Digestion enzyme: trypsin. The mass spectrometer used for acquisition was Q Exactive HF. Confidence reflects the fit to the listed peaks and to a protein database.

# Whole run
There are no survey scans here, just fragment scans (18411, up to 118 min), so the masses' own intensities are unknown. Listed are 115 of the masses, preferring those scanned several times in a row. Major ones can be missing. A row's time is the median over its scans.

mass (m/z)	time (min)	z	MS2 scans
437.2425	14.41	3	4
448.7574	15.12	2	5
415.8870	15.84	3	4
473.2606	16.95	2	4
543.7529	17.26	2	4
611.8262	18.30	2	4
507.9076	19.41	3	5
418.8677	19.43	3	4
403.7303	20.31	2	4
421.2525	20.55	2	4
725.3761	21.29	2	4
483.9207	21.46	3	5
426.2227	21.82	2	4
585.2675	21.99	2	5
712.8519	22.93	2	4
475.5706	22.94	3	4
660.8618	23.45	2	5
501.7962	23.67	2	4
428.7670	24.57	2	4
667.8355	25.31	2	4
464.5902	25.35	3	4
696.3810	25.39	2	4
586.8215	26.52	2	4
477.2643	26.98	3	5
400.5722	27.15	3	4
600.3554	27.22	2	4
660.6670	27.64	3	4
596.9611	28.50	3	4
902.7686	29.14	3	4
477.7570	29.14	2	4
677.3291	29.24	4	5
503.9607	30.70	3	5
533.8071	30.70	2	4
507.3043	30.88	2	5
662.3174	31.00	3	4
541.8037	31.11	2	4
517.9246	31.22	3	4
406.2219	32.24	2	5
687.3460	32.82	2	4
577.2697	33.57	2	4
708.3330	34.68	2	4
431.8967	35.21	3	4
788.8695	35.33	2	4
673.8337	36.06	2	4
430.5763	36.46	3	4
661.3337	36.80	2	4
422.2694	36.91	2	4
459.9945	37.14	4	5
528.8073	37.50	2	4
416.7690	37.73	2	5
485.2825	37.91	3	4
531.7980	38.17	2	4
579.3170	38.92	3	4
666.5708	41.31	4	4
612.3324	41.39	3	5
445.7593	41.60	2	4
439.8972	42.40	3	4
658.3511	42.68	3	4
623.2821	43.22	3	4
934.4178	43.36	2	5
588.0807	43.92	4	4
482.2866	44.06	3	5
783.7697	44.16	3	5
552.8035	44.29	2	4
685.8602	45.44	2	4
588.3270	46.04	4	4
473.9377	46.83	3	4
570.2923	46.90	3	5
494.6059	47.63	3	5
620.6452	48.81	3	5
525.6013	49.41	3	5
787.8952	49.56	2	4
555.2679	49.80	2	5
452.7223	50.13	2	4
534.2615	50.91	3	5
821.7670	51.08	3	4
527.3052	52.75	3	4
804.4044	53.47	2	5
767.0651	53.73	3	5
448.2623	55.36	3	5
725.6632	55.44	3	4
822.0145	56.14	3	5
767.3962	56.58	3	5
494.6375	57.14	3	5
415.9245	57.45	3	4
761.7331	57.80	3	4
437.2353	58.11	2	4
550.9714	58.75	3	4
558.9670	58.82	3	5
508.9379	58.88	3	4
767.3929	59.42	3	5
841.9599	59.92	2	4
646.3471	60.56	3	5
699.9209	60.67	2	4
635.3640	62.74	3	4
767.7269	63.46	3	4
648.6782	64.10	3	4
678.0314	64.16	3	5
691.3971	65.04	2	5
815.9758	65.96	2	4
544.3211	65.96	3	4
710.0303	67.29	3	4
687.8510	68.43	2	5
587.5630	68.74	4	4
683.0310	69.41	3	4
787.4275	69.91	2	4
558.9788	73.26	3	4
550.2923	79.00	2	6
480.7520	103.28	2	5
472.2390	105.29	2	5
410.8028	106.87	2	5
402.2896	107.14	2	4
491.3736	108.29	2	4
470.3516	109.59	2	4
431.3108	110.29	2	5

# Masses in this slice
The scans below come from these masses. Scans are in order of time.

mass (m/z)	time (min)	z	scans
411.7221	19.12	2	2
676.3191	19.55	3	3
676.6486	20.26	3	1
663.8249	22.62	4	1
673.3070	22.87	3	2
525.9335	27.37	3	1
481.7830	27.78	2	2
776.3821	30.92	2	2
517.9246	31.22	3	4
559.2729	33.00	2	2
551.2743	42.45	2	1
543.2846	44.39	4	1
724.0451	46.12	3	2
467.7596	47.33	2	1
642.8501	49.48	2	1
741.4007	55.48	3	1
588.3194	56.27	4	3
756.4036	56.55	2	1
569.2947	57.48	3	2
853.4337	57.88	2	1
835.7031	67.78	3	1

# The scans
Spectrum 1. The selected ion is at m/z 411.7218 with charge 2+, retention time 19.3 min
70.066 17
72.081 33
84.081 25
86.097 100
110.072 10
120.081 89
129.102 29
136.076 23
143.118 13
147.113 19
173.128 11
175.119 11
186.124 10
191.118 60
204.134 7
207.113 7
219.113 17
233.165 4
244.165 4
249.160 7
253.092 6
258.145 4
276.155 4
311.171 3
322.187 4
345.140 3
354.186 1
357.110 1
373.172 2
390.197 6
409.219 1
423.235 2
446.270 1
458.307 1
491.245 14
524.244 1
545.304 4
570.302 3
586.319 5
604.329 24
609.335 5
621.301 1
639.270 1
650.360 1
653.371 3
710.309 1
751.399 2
ID: AFLTNEK
Match probability: 98%
What each peak is:
immonium K-NH3	84.081
immonium L/I	86.097
immonium F	120.081
y1-H2O	129.102
y1	147.113
a2	191.118
b2	219.113
y2-H2O	258.145
y2	276.155
internal TNE	345.140
y3-NH3	373.172
y3	390.197
y4	491.245
y5-H2O	586.319
y5	604.329
y6	751.399

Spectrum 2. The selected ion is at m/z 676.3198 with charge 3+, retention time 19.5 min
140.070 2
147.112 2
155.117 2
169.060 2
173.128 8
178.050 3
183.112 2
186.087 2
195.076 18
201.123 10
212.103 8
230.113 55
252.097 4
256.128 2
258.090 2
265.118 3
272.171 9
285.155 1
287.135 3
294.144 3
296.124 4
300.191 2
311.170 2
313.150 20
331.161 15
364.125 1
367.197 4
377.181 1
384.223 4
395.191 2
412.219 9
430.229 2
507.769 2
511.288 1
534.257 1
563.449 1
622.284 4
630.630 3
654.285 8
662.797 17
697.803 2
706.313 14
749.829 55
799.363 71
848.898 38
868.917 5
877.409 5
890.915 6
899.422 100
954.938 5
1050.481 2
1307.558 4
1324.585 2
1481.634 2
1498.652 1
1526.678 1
ID: TQTVVSSPC[Carbamidomethyl]QTSC[Carbamidomethyl]YRPR
Match probability: 99%
What each peak is:
internal TV-CO	173.128
internal TV-H2O	183.112
internal TV	201.123
b2-H2O	212.103
b2	230.113
internal PC[Carbamidomethyl]	258.090
y2	272.171
internal TVV	300.191
b3-H2O	313.150
b3	331.161
b4-H2O	412.219
b4	430.229
b5-H2O	511.288
y8 2+	534.257
y10-NH3 2+	654.285
y10 2+	662.797
y11-NH3 2+	697.803
y11 2+	706.313
y12 2+	749.829
y13 2+	799.363
y14 2+	848.898
y15-NH3 2+	890.915
y15 2+	899.422
y16-NH3 2+	954.938
y8-NH3	1050.481
y10-NH3	1307.558
y10	1324.585
y12-NH3	1481.634
y12	1498.652

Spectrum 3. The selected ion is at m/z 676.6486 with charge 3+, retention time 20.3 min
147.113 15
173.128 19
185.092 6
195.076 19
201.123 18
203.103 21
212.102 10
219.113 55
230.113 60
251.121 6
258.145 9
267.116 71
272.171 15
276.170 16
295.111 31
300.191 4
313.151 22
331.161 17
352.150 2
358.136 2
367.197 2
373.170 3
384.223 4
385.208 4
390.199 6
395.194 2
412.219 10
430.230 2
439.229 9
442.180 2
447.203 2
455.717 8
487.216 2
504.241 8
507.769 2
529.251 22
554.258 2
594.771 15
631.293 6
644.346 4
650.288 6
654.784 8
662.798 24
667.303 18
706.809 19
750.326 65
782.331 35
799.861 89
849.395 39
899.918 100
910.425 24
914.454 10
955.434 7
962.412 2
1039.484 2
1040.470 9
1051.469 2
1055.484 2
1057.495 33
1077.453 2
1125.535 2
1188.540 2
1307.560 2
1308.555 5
Relative to scan 2, the neutral mass is about 0.99 Da heavier. Recurring here: that scan's b2, b3, b4 and y2. Moved by the same mass, divided by the ion's charge: that scan's y11 2+ to 706.809, y12 2+ to 750.326, y13 2+ to 799.861, y14 2+ to 849.395, y15 2+ to 899.918.
ID: TQTVVSSPC[Carbamidomethyl]Q[Deamidated]TSC[Carbamidomethyl]YRPR
Match probability: 80%
What each peak is:
internal TV-CO	173.128
internal SP	185.092
internal TV	201.123
b2-H2O	212.102
b2	230.113
y2	272.171
internal TVV	300.191
b3-H2O	313.151
b3	331.161
b4-H2O	412.219
b4	430.230
y10-NH3 2+	654.784
y11 2+	706.809
y12 2+	750.326
y13 2+	799.861
y14 2+	849.395
y15 2+	899.918
y16-NH3 2+	955.434
y8-NH3	1051.469
y10-H2O	1307.560
y10-NH3	1308.555

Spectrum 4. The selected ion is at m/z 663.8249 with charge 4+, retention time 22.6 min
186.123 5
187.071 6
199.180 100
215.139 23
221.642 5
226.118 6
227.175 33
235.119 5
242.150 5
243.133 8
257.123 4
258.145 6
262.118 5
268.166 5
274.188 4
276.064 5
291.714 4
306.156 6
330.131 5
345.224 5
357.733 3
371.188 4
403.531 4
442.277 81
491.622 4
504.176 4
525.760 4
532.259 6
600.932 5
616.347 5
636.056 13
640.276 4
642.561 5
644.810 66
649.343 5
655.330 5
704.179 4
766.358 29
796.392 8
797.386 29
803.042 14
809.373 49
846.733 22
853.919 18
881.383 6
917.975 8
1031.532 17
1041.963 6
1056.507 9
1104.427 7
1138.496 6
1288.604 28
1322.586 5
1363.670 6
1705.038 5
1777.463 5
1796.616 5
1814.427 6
ID: LLEGEDC[Carbamidomethyl]KLPAHPC[Carbamidomethyl]ATEC[Carbamidomethyl]KPAVR via the M+1 peak
Match probability: 90%
What each peak is:
internal EG	187.071
a2	199.180
internal LE-CO	215.139
y4 2+	221.642
b2	227.175
internal HP	235.119
internal LE	243.133
internal PAV	268.166
y2	274.188
internal DC[Carbamidomethyl]	276.064
internal PAH	306.156
y3	345.224
y4	442.277
y11 2+	644.810
y14 2+	797.386
y22 3+	846.733
y15 2+	853.919
y16 2+	917.975
y9	1031.532
y11	1288.604
b12	1363.670

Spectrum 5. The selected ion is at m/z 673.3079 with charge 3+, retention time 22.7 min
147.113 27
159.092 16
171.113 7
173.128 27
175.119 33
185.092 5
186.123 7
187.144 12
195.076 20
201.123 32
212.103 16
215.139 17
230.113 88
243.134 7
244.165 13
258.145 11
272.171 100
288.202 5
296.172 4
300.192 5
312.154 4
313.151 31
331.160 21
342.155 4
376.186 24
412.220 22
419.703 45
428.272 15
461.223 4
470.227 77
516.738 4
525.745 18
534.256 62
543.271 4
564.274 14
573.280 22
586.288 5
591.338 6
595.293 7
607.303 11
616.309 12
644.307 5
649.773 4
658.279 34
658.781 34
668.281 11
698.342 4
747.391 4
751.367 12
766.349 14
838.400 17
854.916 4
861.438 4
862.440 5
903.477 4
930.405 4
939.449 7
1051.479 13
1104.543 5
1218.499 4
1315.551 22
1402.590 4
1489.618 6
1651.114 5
Compared with scan 2, this peptide measures about 9.04 Da lighter. Shared peaks include that scan's b2, b3, y2 and y8 2+. Moved by the same mass, divided by the ion's charge: scan 2's y10 to 1315.551, y10 2+ to 658.279, y12 to 1489.618.
ID: TQTVVSSPC[Trioxidation]QTSC[Carbamidomethyl]YRPR
Match probability: 90%
What each peak is:
internal TV-CO	173.128
y1	175.119
internal SP	185.092
internal TV	201.123
b2-H2O	212.103
b2	230.113
y2	272.171
y4 2+	296.172
internal TVV	300.192
b3-H2O	313.151
b3	331.160
y5 2+	376.186
b4-H2O	412.220
y6 2+	419.703
y3	428.272
y7-H2O 2+	461.223
y7 2+	470.227
y8-NH3 2+	525.745
y8 2+	534.256
y4	591.338
y10 2+	658.279
y10 2+ isotope	658.781
y5	751.367
y6	838.400
y7	939.449
y9	1218.499
y10	1315.551
y11	1402.590
y12	1489.618

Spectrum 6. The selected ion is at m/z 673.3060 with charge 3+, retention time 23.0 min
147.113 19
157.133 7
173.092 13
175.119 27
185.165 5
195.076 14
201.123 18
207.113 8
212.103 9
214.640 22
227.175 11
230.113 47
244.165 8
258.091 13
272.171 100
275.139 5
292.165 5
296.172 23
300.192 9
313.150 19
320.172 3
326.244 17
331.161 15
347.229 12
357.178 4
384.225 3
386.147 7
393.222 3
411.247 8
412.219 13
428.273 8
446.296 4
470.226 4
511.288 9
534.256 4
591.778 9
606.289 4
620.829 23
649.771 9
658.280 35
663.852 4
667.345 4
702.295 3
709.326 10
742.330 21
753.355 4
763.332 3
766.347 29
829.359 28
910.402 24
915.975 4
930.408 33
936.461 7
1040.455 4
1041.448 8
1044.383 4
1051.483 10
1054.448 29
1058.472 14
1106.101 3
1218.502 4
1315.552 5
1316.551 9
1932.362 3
The same precursor as scan 5 and at about the same time. A modification may sit on another residue here, which would move the fragments between the two sites. The peaks in common include that scan's b3, y1, y2, y3, y4 2+, y9, y10 and y10 2+.
ID: TQTVVSSPC[Carbamidomethyl]QTSC[Trioxidation]YRPR
Match probability: 90%
What each peak is:
y1	175.119
internal TV	201.123
b2-H2O	212.103
y3 2+	214.640
b2	230.113
internal PC[Carbamidomethyl]	258.091
y2	272.171
y4 2+	296.172
internal TVV	300.192
b3-H2O	313.150
internal YR	320.172
b3	331.161
internal PC[Carbamidomethyl]Q	386.147
y3-NH3	411.247
b4-H2O	412.219
y3	428.273
b5-H2O	511.288
y10-NH3 2+	649.771
y10 2+	658.280
y5	742.330
y6	829.359
y7	930.408
y8-H2O	1040.455
y8-NH3	1041.448
y8	1058.472
y9	1218.502
y10	1315.552

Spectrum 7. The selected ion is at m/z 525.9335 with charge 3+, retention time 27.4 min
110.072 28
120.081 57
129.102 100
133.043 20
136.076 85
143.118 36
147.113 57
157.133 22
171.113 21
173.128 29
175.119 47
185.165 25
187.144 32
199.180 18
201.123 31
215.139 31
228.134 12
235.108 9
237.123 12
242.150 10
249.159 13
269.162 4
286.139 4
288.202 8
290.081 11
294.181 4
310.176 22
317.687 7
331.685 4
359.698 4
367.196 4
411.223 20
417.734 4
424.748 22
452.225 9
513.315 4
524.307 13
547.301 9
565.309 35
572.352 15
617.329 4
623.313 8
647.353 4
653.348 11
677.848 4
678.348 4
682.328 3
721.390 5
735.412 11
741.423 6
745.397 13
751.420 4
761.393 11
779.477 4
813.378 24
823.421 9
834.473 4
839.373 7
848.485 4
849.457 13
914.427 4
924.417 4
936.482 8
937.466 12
ID: LGIHGSPTC[Carbamidomethyl]ELTYK
Match probability: 99%
What each peak is:
immonium H	110.072
y1-H2O	129.102
immonium C(cam)	133.043
immonium Y	136.076
a2	143.118
y1	147.113
b2	171.113
internal SPT	286.139
y2	310.176
b7 2+	331.685
y3	411.223
y4	524.307
b6-H2O	547.301
b6	565.309
y5	653.348
b8-H2O	745.397
y6	813.378
y7	914.427

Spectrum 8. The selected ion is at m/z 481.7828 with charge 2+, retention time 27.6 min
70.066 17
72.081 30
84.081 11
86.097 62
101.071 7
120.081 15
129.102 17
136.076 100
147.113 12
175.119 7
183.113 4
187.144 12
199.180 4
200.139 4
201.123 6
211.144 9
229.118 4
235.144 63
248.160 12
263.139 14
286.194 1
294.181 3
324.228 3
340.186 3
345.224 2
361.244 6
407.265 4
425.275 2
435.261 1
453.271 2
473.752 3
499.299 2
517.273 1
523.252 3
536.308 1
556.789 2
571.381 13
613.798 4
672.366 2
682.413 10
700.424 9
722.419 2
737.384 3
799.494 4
ID: YVEPLITK
Match probability: 99%
What each peak is:
immonium P	70.066
immonium V	72.081
immonium K-NH3	84.081
immonium L/I	86.097
y1-H2O	129.102
immonium Y	136.076
y1	147.113
internal VE-CO	201.123
internal PL	211.144
internal VE	229.118
a2	235.144
y2	248.160
b2	263.139
y5 2+	286.194
internal PLI	324.228
internal EPL	340.186
y3	361.244
internal PLIT	425.275
internal EPLI	453.271
y5	571.381
y6-H2O	682.413
y6	700.424
y7	799.494

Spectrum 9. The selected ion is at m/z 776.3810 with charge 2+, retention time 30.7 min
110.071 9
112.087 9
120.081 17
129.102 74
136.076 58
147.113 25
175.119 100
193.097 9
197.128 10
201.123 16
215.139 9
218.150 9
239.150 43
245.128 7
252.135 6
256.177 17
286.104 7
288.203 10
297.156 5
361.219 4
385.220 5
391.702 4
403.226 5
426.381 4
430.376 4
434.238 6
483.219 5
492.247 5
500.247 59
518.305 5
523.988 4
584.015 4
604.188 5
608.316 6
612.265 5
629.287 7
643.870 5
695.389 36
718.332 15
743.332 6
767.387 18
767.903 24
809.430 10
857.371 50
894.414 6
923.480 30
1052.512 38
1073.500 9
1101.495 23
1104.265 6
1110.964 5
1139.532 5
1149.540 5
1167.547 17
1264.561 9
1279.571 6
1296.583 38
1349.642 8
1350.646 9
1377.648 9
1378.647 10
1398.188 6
ID: VREDENNPFYLR
Match probability: 99%
What each peak is:
immonium R-NH3	112.087
immonium F	120.081
immonium Y	136.076
y1	175.119
b2-NH3	239.150
internal PF	245.128
b2	256.177
y2	288.203
b3	385.220
y3-NH3	434.238
b4-NH3	483.219
b4	500.247
b5-NH3	612.265
b5	629.287
y5	695.389
y11-NH3 2+	718.332
b6	743.332
y6	809.430
b7	857.371
y7	923.480
y8	1052.512
a9	1073.500
b9	1101.495
y9-H2O	1149.540
y9	1167.547
b10	1264.561
y10-NH3	1279.571
y10	1296.583
a11	1349.642
a11 isotope	1350.646
b11	1377.648
b11 isotope	1378.647

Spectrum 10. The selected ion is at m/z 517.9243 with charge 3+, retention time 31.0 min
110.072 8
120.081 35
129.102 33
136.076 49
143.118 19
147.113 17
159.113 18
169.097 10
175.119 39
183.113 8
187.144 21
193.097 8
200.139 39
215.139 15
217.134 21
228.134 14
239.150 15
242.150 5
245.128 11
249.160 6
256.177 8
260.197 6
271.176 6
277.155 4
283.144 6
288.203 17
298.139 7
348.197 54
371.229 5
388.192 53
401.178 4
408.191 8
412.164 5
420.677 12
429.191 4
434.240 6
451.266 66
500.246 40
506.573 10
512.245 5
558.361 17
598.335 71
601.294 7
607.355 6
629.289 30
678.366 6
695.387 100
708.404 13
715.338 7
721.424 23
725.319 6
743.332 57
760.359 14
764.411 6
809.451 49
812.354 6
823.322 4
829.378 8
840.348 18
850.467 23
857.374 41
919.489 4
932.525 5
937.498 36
The same neutral mass as scan 9, in a different charge state and at about the same time. The peaks in common include that scan's b2, b4, b5, b6, b7, y1, y2 and y5.
ID: VREDENNPFYLR
Match probability: 99%
What each peak is:
b2-NH3 2+	120.081
immonium Y	136.076
y1	175.119
internal PF-CO	217.134
b2-NH3	239.150
internal PF	245.128
internal YL-CO	249.160
b2	256.177
y2-NH3	271.176
internal YL	277.155
y2	288.203
y5 2+	348.197
internal RED	401.178
internal PFY	408.191
b7-NH3 2+	420.677
b7 2+	429.191
y3-NH3	434.240
y3	451.266
b4	500.246
precursor-NH3 3+	512.245
y4	598.335
a5	601.294
b5	629.289
y5-NH3	678.366
y5	695.387
a6	715.338
b6-H2O	725.319
b6	743.332
a7	829.378
b7-NH3	840.348
b7	857.374

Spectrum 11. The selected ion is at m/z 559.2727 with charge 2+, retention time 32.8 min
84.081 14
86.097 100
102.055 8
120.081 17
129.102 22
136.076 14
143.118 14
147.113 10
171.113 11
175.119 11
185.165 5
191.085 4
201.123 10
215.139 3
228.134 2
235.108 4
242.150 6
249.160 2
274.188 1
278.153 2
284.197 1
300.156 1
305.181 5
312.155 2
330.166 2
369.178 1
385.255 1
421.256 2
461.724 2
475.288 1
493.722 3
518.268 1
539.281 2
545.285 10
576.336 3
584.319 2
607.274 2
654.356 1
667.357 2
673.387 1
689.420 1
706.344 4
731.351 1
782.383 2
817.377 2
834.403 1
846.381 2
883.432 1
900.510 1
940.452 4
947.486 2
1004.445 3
ID: IGTDM[Oxidation]YFVR
Match probability: 99%
What each peak is:
immonium L/I	86.097
immonium F	120.081
immonium Y	136.076
a2	143.118
b2	171.113
y1	175.119
y2	274.188
b4-H2O	369.178
y3	421.256
y8-H2O 2+	493.722
y4	584.319
y5-CH4SO	667.357
y5	731.351
y6-CH4SO	782.383
y6	846.381
y7-CH4SO	883.432
y8-CH4SO	940.452
y8	1004.445

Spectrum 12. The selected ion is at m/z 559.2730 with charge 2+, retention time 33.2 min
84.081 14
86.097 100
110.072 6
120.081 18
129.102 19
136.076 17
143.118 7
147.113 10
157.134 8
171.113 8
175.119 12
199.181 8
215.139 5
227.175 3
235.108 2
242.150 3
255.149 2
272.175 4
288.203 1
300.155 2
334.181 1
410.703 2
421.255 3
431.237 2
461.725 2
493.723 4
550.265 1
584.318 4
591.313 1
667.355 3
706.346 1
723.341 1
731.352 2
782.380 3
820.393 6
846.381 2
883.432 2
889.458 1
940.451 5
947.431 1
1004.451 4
Same precursor as scan 11 and at about the same time. The peaks in common include that scan's b2, y1, y3, y4, y5, y6 and y8.
ID: IGTDM[Oxidation]YFVR
Match probability: 99%
What each peak is:
immonium L/I	86.097
immonium F	120.081
immonium Y	136.076
a2	143.118
b2	171.113
y1	175.119
y3	421.255
y8-H2O 2+	493.723
precursor-H2O 2+	550.265
y4	584.318
y5-CH4SO	667.355
y5	731.352
y6-CH4SO	782.380
y6	846.381
y7-CH4SO	883.432
y8-CH4SO	940.451
y7	947.431
y8	1004.451

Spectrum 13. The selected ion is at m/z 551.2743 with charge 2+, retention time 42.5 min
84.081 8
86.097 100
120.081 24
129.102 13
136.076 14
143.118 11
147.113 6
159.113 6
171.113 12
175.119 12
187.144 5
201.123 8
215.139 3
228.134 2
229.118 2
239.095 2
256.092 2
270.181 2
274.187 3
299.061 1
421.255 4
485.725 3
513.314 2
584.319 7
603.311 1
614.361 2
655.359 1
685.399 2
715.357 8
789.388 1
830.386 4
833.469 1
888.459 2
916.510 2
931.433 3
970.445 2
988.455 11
Compared with scan 11, the neutral mass is about 16.00 Da lighter. The peaks in common include that scan's b2, y1, y2, y3 and y4. Moved by the same mass: scan 11's y5 to 715.357, y6 to 830.386, y8 to 988.455.
ID: IGTDMYFVR
Match probability: 99%
What each peak is:
immonium L/I	86.097
immonium F	120.081
immonium Y	136.076
a2	143.118
b2	171.113
y1	175.119
y2	274.187
y3	421.255
y8-H2O 2+	485.725
y4	584.319
y5	715.357
y6	830.386
y7	931.433
y8-H2O	970.445
y8	988.455

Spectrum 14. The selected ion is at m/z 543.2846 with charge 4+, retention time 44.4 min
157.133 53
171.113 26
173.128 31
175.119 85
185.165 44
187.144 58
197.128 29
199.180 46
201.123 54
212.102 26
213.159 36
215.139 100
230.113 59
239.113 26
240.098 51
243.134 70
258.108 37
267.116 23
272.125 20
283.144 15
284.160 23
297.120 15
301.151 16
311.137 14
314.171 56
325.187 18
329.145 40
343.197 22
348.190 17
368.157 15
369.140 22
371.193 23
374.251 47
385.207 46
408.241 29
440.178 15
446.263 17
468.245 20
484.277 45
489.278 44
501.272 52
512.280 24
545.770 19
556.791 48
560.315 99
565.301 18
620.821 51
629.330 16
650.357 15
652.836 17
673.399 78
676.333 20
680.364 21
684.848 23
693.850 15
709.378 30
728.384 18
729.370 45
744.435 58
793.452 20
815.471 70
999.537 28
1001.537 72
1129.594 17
ID: LEAAVTQAEQQGEAALADAKR
Match probability: 99%
What each peak is:
internal AV	171.113
internal VT-CO	173.128
y1	175.119
internal VT	201.123
internal TQ-H2O	212.102
a2	215.139
internal TQ	230.113
internal EQ-H2O	240.098
b2	243.134
internal EQ	258.108
internal EAA	272.125
internal TQA	301.151
internal QAE-H2O	311.137
b3	314.171
internal QAE	329.145
internal AAVT	343.197
internal EAAV	371.193
y3	374.251
b4	385.207
y8 2+	408.241
b5	484.277
y4	489.278
y10 2+	501.272
y11-NH3 2+	556.791
y5	560.315
y11 2+	565.301
y12-NH3 2+	620.821
y12 2+	629.330
y6	673.399
y13-H2O 2+	684.848
y13 2+	693.850
y14 2+	729.370
y7	744.435
y8	815.471
y10	1001.537
y11	1129.594

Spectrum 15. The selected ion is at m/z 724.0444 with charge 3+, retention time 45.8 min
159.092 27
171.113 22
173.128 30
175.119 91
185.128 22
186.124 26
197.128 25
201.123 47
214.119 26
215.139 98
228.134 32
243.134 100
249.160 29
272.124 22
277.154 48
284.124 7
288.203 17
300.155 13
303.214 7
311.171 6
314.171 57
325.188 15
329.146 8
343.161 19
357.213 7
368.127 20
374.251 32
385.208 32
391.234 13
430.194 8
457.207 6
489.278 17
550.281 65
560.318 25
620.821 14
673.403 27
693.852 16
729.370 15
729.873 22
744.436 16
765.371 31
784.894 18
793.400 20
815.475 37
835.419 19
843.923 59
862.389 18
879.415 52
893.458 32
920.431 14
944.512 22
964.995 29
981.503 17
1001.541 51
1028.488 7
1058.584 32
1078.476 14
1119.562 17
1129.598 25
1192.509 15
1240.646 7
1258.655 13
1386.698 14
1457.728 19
Same neutral mass as scan 14, at another charge. The peaks in common include scan 14's y5, y6, y7, y8, y10, y11, y13 2+ and y14 2+.
ID: LEAAVTQAEQQGEAALADAKR
Match probability: 99%
What each peak is:
internal AV	171.113
internal VT-CO	173.128
y1	175.119
internal AL	185.128
internal VT	201.123
a2	215.139
b2	243.134
internal EAA	272.124
internal LAD	300.155
y2	303.214
b3	314.171
internal QAE	329.146
a4	357.213
y3	374.251
b4	385.208
internal TQAE	430.194
internal QAEQ	457.207
y4	489.278
y5	560.318
y12-NH3 2+	620.821
y6	673.403
y13 2+	693.852
y14 2+	729.370
y14 2+ isotope	729.873
y7	744.436
y15-NH3 2+	784.894
y15 2+	793.400
y8	815.475
y16-NH3 2+	835.419
y16 2+	843.923
y17 2+	893.458
y9	944.512
y10	1001.541
y11	1129.598
y13	1386.698
y14	1457.728

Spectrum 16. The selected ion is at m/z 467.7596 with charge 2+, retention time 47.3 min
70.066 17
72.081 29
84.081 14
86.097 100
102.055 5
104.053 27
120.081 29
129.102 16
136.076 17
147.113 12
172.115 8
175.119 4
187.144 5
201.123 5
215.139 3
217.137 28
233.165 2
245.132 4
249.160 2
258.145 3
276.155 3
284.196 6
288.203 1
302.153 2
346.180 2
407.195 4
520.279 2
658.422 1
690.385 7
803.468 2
ID: MLGLLMEK
Match probability: 99%
What each peak is:
immonium K-NH3	84.081
immonium L/I	86.097
immonium E	102.055
immonium M	104.053
y1-H2O	129.102
y1	147.113
a2	217.137
b2	245.132
y2-H2O	258.145
y2	276.155
internal LGL	284.196
b3	302.153
y3	407.195
y4	520.279
y6	690.385
y7	803.468

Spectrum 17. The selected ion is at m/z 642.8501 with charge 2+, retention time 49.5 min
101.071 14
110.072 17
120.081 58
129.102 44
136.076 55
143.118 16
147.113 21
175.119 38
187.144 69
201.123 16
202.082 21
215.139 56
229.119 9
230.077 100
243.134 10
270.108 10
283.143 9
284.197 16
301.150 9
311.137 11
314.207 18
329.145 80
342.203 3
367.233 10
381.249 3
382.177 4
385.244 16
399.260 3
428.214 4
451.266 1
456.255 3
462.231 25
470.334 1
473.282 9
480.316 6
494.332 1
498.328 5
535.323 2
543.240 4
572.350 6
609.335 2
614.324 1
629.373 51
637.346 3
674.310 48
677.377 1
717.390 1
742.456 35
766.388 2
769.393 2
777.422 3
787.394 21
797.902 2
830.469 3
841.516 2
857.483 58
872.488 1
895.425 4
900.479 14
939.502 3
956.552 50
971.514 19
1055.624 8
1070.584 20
ID: NDVVDIGVNLAR
Match probability: 99%
What each peak is:
y1	175.119
internal DI-CO	201.123
a2	202.082
internal DI	229.119
b2	230.077
a3	301.150
b3-H2O	311.137
b3	329.145
b4	428.214
y4-NH3	456.255
y4	473.282
b5	543.240
y5	572.350
y6	629.373
y7	742.456
y8	857.483
y9	956.552
y10	1055.624

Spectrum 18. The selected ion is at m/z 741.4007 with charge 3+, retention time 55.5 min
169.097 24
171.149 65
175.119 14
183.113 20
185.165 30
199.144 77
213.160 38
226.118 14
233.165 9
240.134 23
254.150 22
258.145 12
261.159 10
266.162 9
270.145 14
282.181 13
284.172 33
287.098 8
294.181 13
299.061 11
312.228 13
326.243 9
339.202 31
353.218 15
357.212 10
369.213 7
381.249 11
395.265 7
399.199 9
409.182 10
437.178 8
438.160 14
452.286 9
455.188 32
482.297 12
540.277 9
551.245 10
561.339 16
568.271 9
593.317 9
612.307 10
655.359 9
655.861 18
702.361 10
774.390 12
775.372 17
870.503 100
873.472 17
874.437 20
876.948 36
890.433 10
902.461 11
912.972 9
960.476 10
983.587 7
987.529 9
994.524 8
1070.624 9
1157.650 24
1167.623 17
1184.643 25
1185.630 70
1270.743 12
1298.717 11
ID: VVISAPAGNDLPTIVYNVN[Deamidated]HK
Match probability: 95%
What each peak is:
a2	171.149
b2	199.144
internal PAG	226.118
internal APA	240.134
y2-H2O	266.162
y2	284.172
internal GND	287.098
b3	312.228
internal ISAP	369.213
b4-H2O	381.249
y3	399.199
b5-H2O	452.286
internal PAGND	455.188
internal PAGNDL	568.271
y10 2+	593.317
y5	612.307
y6	775.372
y7	874.437
y16 2+	876.948
y8	987.529
y10-H2O	1167.623
y10	1185.630
y11	1298.717

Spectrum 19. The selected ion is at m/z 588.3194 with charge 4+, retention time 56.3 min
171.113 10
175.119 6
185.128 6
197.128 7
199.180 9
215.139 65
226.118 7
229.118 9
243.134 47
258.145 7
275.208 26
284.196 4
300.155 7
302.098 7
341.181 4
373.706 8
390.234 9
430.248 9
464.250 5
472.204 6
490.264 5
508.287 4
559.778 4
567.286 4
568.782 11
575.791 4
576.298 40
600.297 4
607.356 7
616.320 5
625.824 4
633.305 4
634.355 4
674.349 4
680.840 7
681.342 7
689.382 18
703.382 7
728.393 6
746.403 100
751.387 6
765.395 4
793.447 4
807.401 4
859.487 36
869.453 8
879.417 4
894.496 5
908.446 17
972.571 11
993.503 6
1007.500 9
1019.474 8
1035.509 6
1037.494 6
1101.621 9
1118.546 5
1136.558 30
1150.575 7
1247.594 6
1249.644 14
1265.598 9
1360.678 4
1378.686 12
ID: IETGVIHVGDEVELLGLGEDKK
Match probability: 99%
What each peak is:
internal LG	171.113
a2	215.139
internal EV	229.118
b2	243.134
internal TGV	258.145
y2	275.208
internal LLG	284.196
internal LGE	300.155
internal GDE	302.098
y7 2+	373.706
y3	390.234
y8 2+	430.248
b11 2+	575.791
y5	576.298
b12-H2O 2+	616.320
b13-H2O 2+	680.840
b13-H2O 2+ isotope	681.342
y6	689.382
y20 3+	703.382
y7-H2O	728.393
y7	746.403
y14 2+	751.387
y8	859.487
y16 2+	869.453
y9	972.571
y10	1101.621
b11	1150.575
b12	1249.644
b13-H2O	1360.678
b13	1378.686

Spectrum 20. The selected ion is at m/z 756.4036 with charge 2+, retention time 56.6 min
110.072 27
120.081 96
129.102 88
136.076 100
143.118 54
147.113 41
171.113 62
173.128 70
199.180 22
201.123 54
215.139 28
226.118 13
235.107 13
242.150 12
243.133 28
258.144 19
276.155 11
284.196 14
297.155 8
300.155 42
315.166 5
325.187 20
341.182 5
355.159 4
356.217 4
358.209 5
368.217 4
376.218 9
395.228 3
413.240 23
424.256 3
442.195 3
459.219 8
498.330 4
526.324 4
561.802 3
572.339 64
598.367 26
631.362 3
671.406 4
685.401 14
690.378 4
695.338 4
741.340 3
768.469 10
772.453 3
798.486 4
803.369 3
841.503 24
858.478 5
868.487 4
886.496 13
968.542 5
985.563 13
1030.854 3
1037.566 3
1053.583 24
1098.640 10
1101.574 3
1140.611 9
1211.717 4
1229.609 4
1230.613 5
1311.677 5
ID: SLGNSPDPIELIEK
Match probability: 99%
What each peak is:
y1-H2O	129.102
y1	147.113
a2	173.128
b2	201.123
b3	258.144
y2	276.155
b4-NH3	355.159
internal IEL	356.217
b5-NH3	442.195
b5	459.219
y10-H2O 2+	561.802
y5	631.362
y7	841.503
y9	1053.583
y10	1140.611
y12	1311.677

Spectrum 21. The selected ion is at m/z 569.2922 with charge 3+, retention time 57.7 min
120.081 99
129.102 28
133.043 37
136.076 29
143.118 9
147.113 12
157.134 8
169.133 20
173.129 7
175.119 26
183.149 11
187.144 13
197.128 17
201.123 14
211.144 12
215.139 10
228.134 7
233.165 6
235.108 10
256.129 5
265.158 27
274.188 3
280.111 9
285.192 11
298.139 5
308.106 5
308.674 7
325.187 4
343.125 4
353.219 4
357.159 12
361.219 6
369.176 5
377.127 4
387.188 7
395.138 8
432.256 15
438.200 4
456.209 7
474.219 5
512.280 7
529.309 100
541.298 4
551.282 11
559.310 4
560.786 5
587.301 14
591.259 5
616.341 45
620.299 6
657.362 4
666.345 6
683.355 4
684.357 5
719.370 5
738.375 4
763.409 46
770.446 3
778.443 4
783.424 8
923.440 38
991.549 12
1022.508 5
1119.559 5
ID: LGTDSLPVC[Carbamidomethyl]FSPASVR
Match probability: 98%
What each peak is:
immonium F	120.081
immonium C(cam)	133.043
a2	143.118
internal PV-CO	169.133
internal SL-CO	173.129
y1	175.119
internal LP-CO	183.149
internal PV	197.128
internal SL	201.123
internal LP	211.144
internal FS	235.108
internal SPA	256.129
y5 2+	265.158
y2	274.188
internal C[Carbamidomethyl]F-CO	280.111
internal C[Carbamidomethyl]F	308.106
y6 2+	308.674
internal PVC[Carbamidomethyl]	357.159
y3	361.219
b4-H2O	369.176
internal C[Carbamidomethyl]FS-H2O	377.127
b4	387.188
internal C[Carbamidomethyl]FS	395.138
y4	432.256
b5-H2O	456.209
b5	474.219
y5-NH3	512.280
y5	529.309
y10-H2O 2+	551.282
a6	559.310
b6	587.301
internal PVC[Carbamidomethyl]FS	591.259
y6	616.341
b7-H2O	666.345
b7	684.357
y7	763.409
b8	783.424
y8	923.440
y9	1022.508
y10	1119.559

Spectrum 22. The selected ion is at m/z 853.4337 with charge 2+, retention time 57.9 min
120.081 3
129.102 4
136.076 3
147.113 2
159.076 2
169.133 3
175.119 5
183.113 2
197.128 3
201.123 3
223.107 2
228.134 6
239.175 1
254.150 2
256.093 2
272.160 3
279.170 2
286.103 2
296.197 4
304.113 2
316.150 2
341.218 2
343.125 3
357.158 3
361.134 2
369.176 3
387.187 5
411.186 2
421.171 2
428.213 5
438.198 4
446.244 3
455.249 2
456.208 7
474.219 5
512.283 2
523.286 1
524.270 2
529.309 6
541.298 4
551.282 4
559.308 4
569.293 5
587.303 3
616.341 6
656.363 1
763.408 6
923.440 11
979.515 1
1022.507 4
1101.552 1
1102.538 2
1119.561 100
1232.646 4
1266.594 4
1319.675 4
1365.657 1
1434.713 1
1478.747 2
The same neutral mass as scan 21, in a different charge state and at about the same time. The peaks in common include scan 21's b6, y1, y5, y6, y7, y8, y9 and y10.
ID: LGTDSLPVC[Carbamidomethyl]FSPASVR
Match probability: 99%
What each peak is:
immonium F	120.081
internal GT	159.076
internal PV-CO	169.133
y1	175.119
internal SL-H2O	183.113
internal PV	197.128
internal SL	201.123
b3-H2O	254.150
b3	272.160
internal TDS-H2O	286.103
internal TDS	304.113
internal DSL	316.150
internal PVC[Carbamidomethyl]	357.158
internal GTDS	361.134
b4-H2O	369.176
b4	387.187
b5-H2O	456.208
b5	474.219
y5-NH3	512.283
y5	529.309
y10-H2O 2+	551.282
a6	559.308
b6-H2O	569.293
b6	587.303
y6	616.341
y7	763.408
y8	923.440
y9	1022.507
y10-H2O	1101.552
y10-NH3	1102.538
y10	1119.561
y11	1232.646
y12	1319.675
y13	1434.713

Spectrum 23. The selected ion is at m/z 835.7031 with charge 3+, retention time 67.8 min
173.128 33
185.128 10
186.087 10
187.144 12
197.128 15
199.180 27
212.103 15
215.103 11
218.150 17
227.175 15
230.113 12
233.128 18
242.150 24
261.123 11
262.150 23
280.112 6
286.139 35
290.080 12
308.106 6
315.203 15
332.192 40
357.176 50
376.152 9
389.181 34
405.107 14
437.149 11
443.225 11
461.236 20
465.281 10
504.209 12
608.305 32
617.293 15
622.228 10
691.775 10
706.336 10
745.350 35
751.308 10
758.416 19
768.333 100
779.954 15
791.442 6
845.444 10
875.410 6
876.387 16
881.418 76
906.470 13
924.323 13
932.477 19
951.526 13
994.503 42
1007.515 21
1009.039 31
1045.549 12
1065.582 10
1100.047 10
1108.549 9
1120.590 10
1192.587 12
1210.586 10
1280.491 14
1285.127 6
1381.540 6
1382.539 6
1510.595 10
ID: AGIDPYQMC[Carbamidomethyl]EDTQLIC[Carbamidomethyl]FENAK via the M+2 peak
Match probability: 90%
Other candidates: AGIDPYQMC[Carbamidomethyl]EDTQ[Deamidated]LIC[Carbamidomethyl]FENAK via the M+1 peak - 5%
What each peak is, assuming the first:
internal NA	186.087
internal LI-CO	199.180
internal TQ-H2O	212.103
y2	218.150
internal LI	227.175
internal TQ	230.113
internal PY-CO	233.128
b3	242.150
internal PY	261.123
internal C[Carbamidomethyl]F-CO	280.112
internal GID	286.139
internal C[Carbamidomethyl]E	290.080
internal C[Carbamidomethyl]F	308.106
y3	332.192
b4	357.176
internal DPY	376.152
internal PYQ	389.181
internal C[Carbamidomethyl]ED	405.107
internal C[Carbamidomethyl]FE	437.149
y4-H2O	443.225
y4	461.236
internal DPYQ	504.209
y5	608.305
b6	617.293
b7	745.350
y6-NH3	751.308
y6	768.333
b8	876.387
y7	881.418
y8	994.503
b11	1280.491
b12	1381.540
b12 isotope	1382.539

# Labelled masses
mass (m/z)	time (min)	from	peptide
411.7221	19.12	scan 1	AFLTNEK
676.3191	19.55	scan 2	TQTVVSSPC[Carbamidomethyl]QTSC[Carbamidomethyl]YRPR
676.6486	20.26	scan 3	TQTVVSSPC[Carbamidomethyl]Q[Deamidated]TSC[Carbamidomethyl]YRPR (uncertain)
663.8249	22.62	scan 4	LLEGEDC[Carbamidomethyl]KLPAHPC[Carbamidomethyl]ATEC[Carbamidomethyl]KPAVR via the M+1 peak
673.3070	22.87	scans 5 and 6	TQTVVSSPC[Carbamidomethyl]QTSC[Trioxidation]YRPR
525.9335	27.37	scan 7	LGIHGSPTC[Carbamidomethyl]ELTYK
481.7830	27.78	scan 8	YVEPLITK
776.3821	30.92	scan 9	VREDENNPFYLR
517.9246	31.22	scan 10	VREDENNPFYLR
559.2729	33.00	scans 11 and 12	IGTDM[Oxidation]YFVR
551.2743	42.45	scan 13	IGTDMYFVR
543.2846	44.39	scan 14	LEAAVTQAEQQGEAALADAKR
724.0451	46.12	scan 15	LEAAVTQAEQQGEAALADAKR
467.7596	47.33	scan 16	MLGLLMEK
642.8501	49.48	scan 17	NDVVDIGVNLAR
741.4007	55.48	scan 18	VVISAPAGNDLPTIVYNVN[Deamidated]HK
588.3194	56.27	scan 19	IETGVIHVGDEVELLGLGEDKK
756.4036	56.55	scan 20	SLGNSPDPIELIEK
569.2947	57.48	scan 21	LGTDSLPVC[Carbamidomethyl]FSPASVR
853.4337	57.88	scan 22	LGTDSLPVC[Carbamidomethyl]FSPASVR
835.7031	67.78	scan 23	AGIDPYQMC[Carbamidomethyl]EDTQLIC[Carbamidomethyl]FENAK via the M+2 peak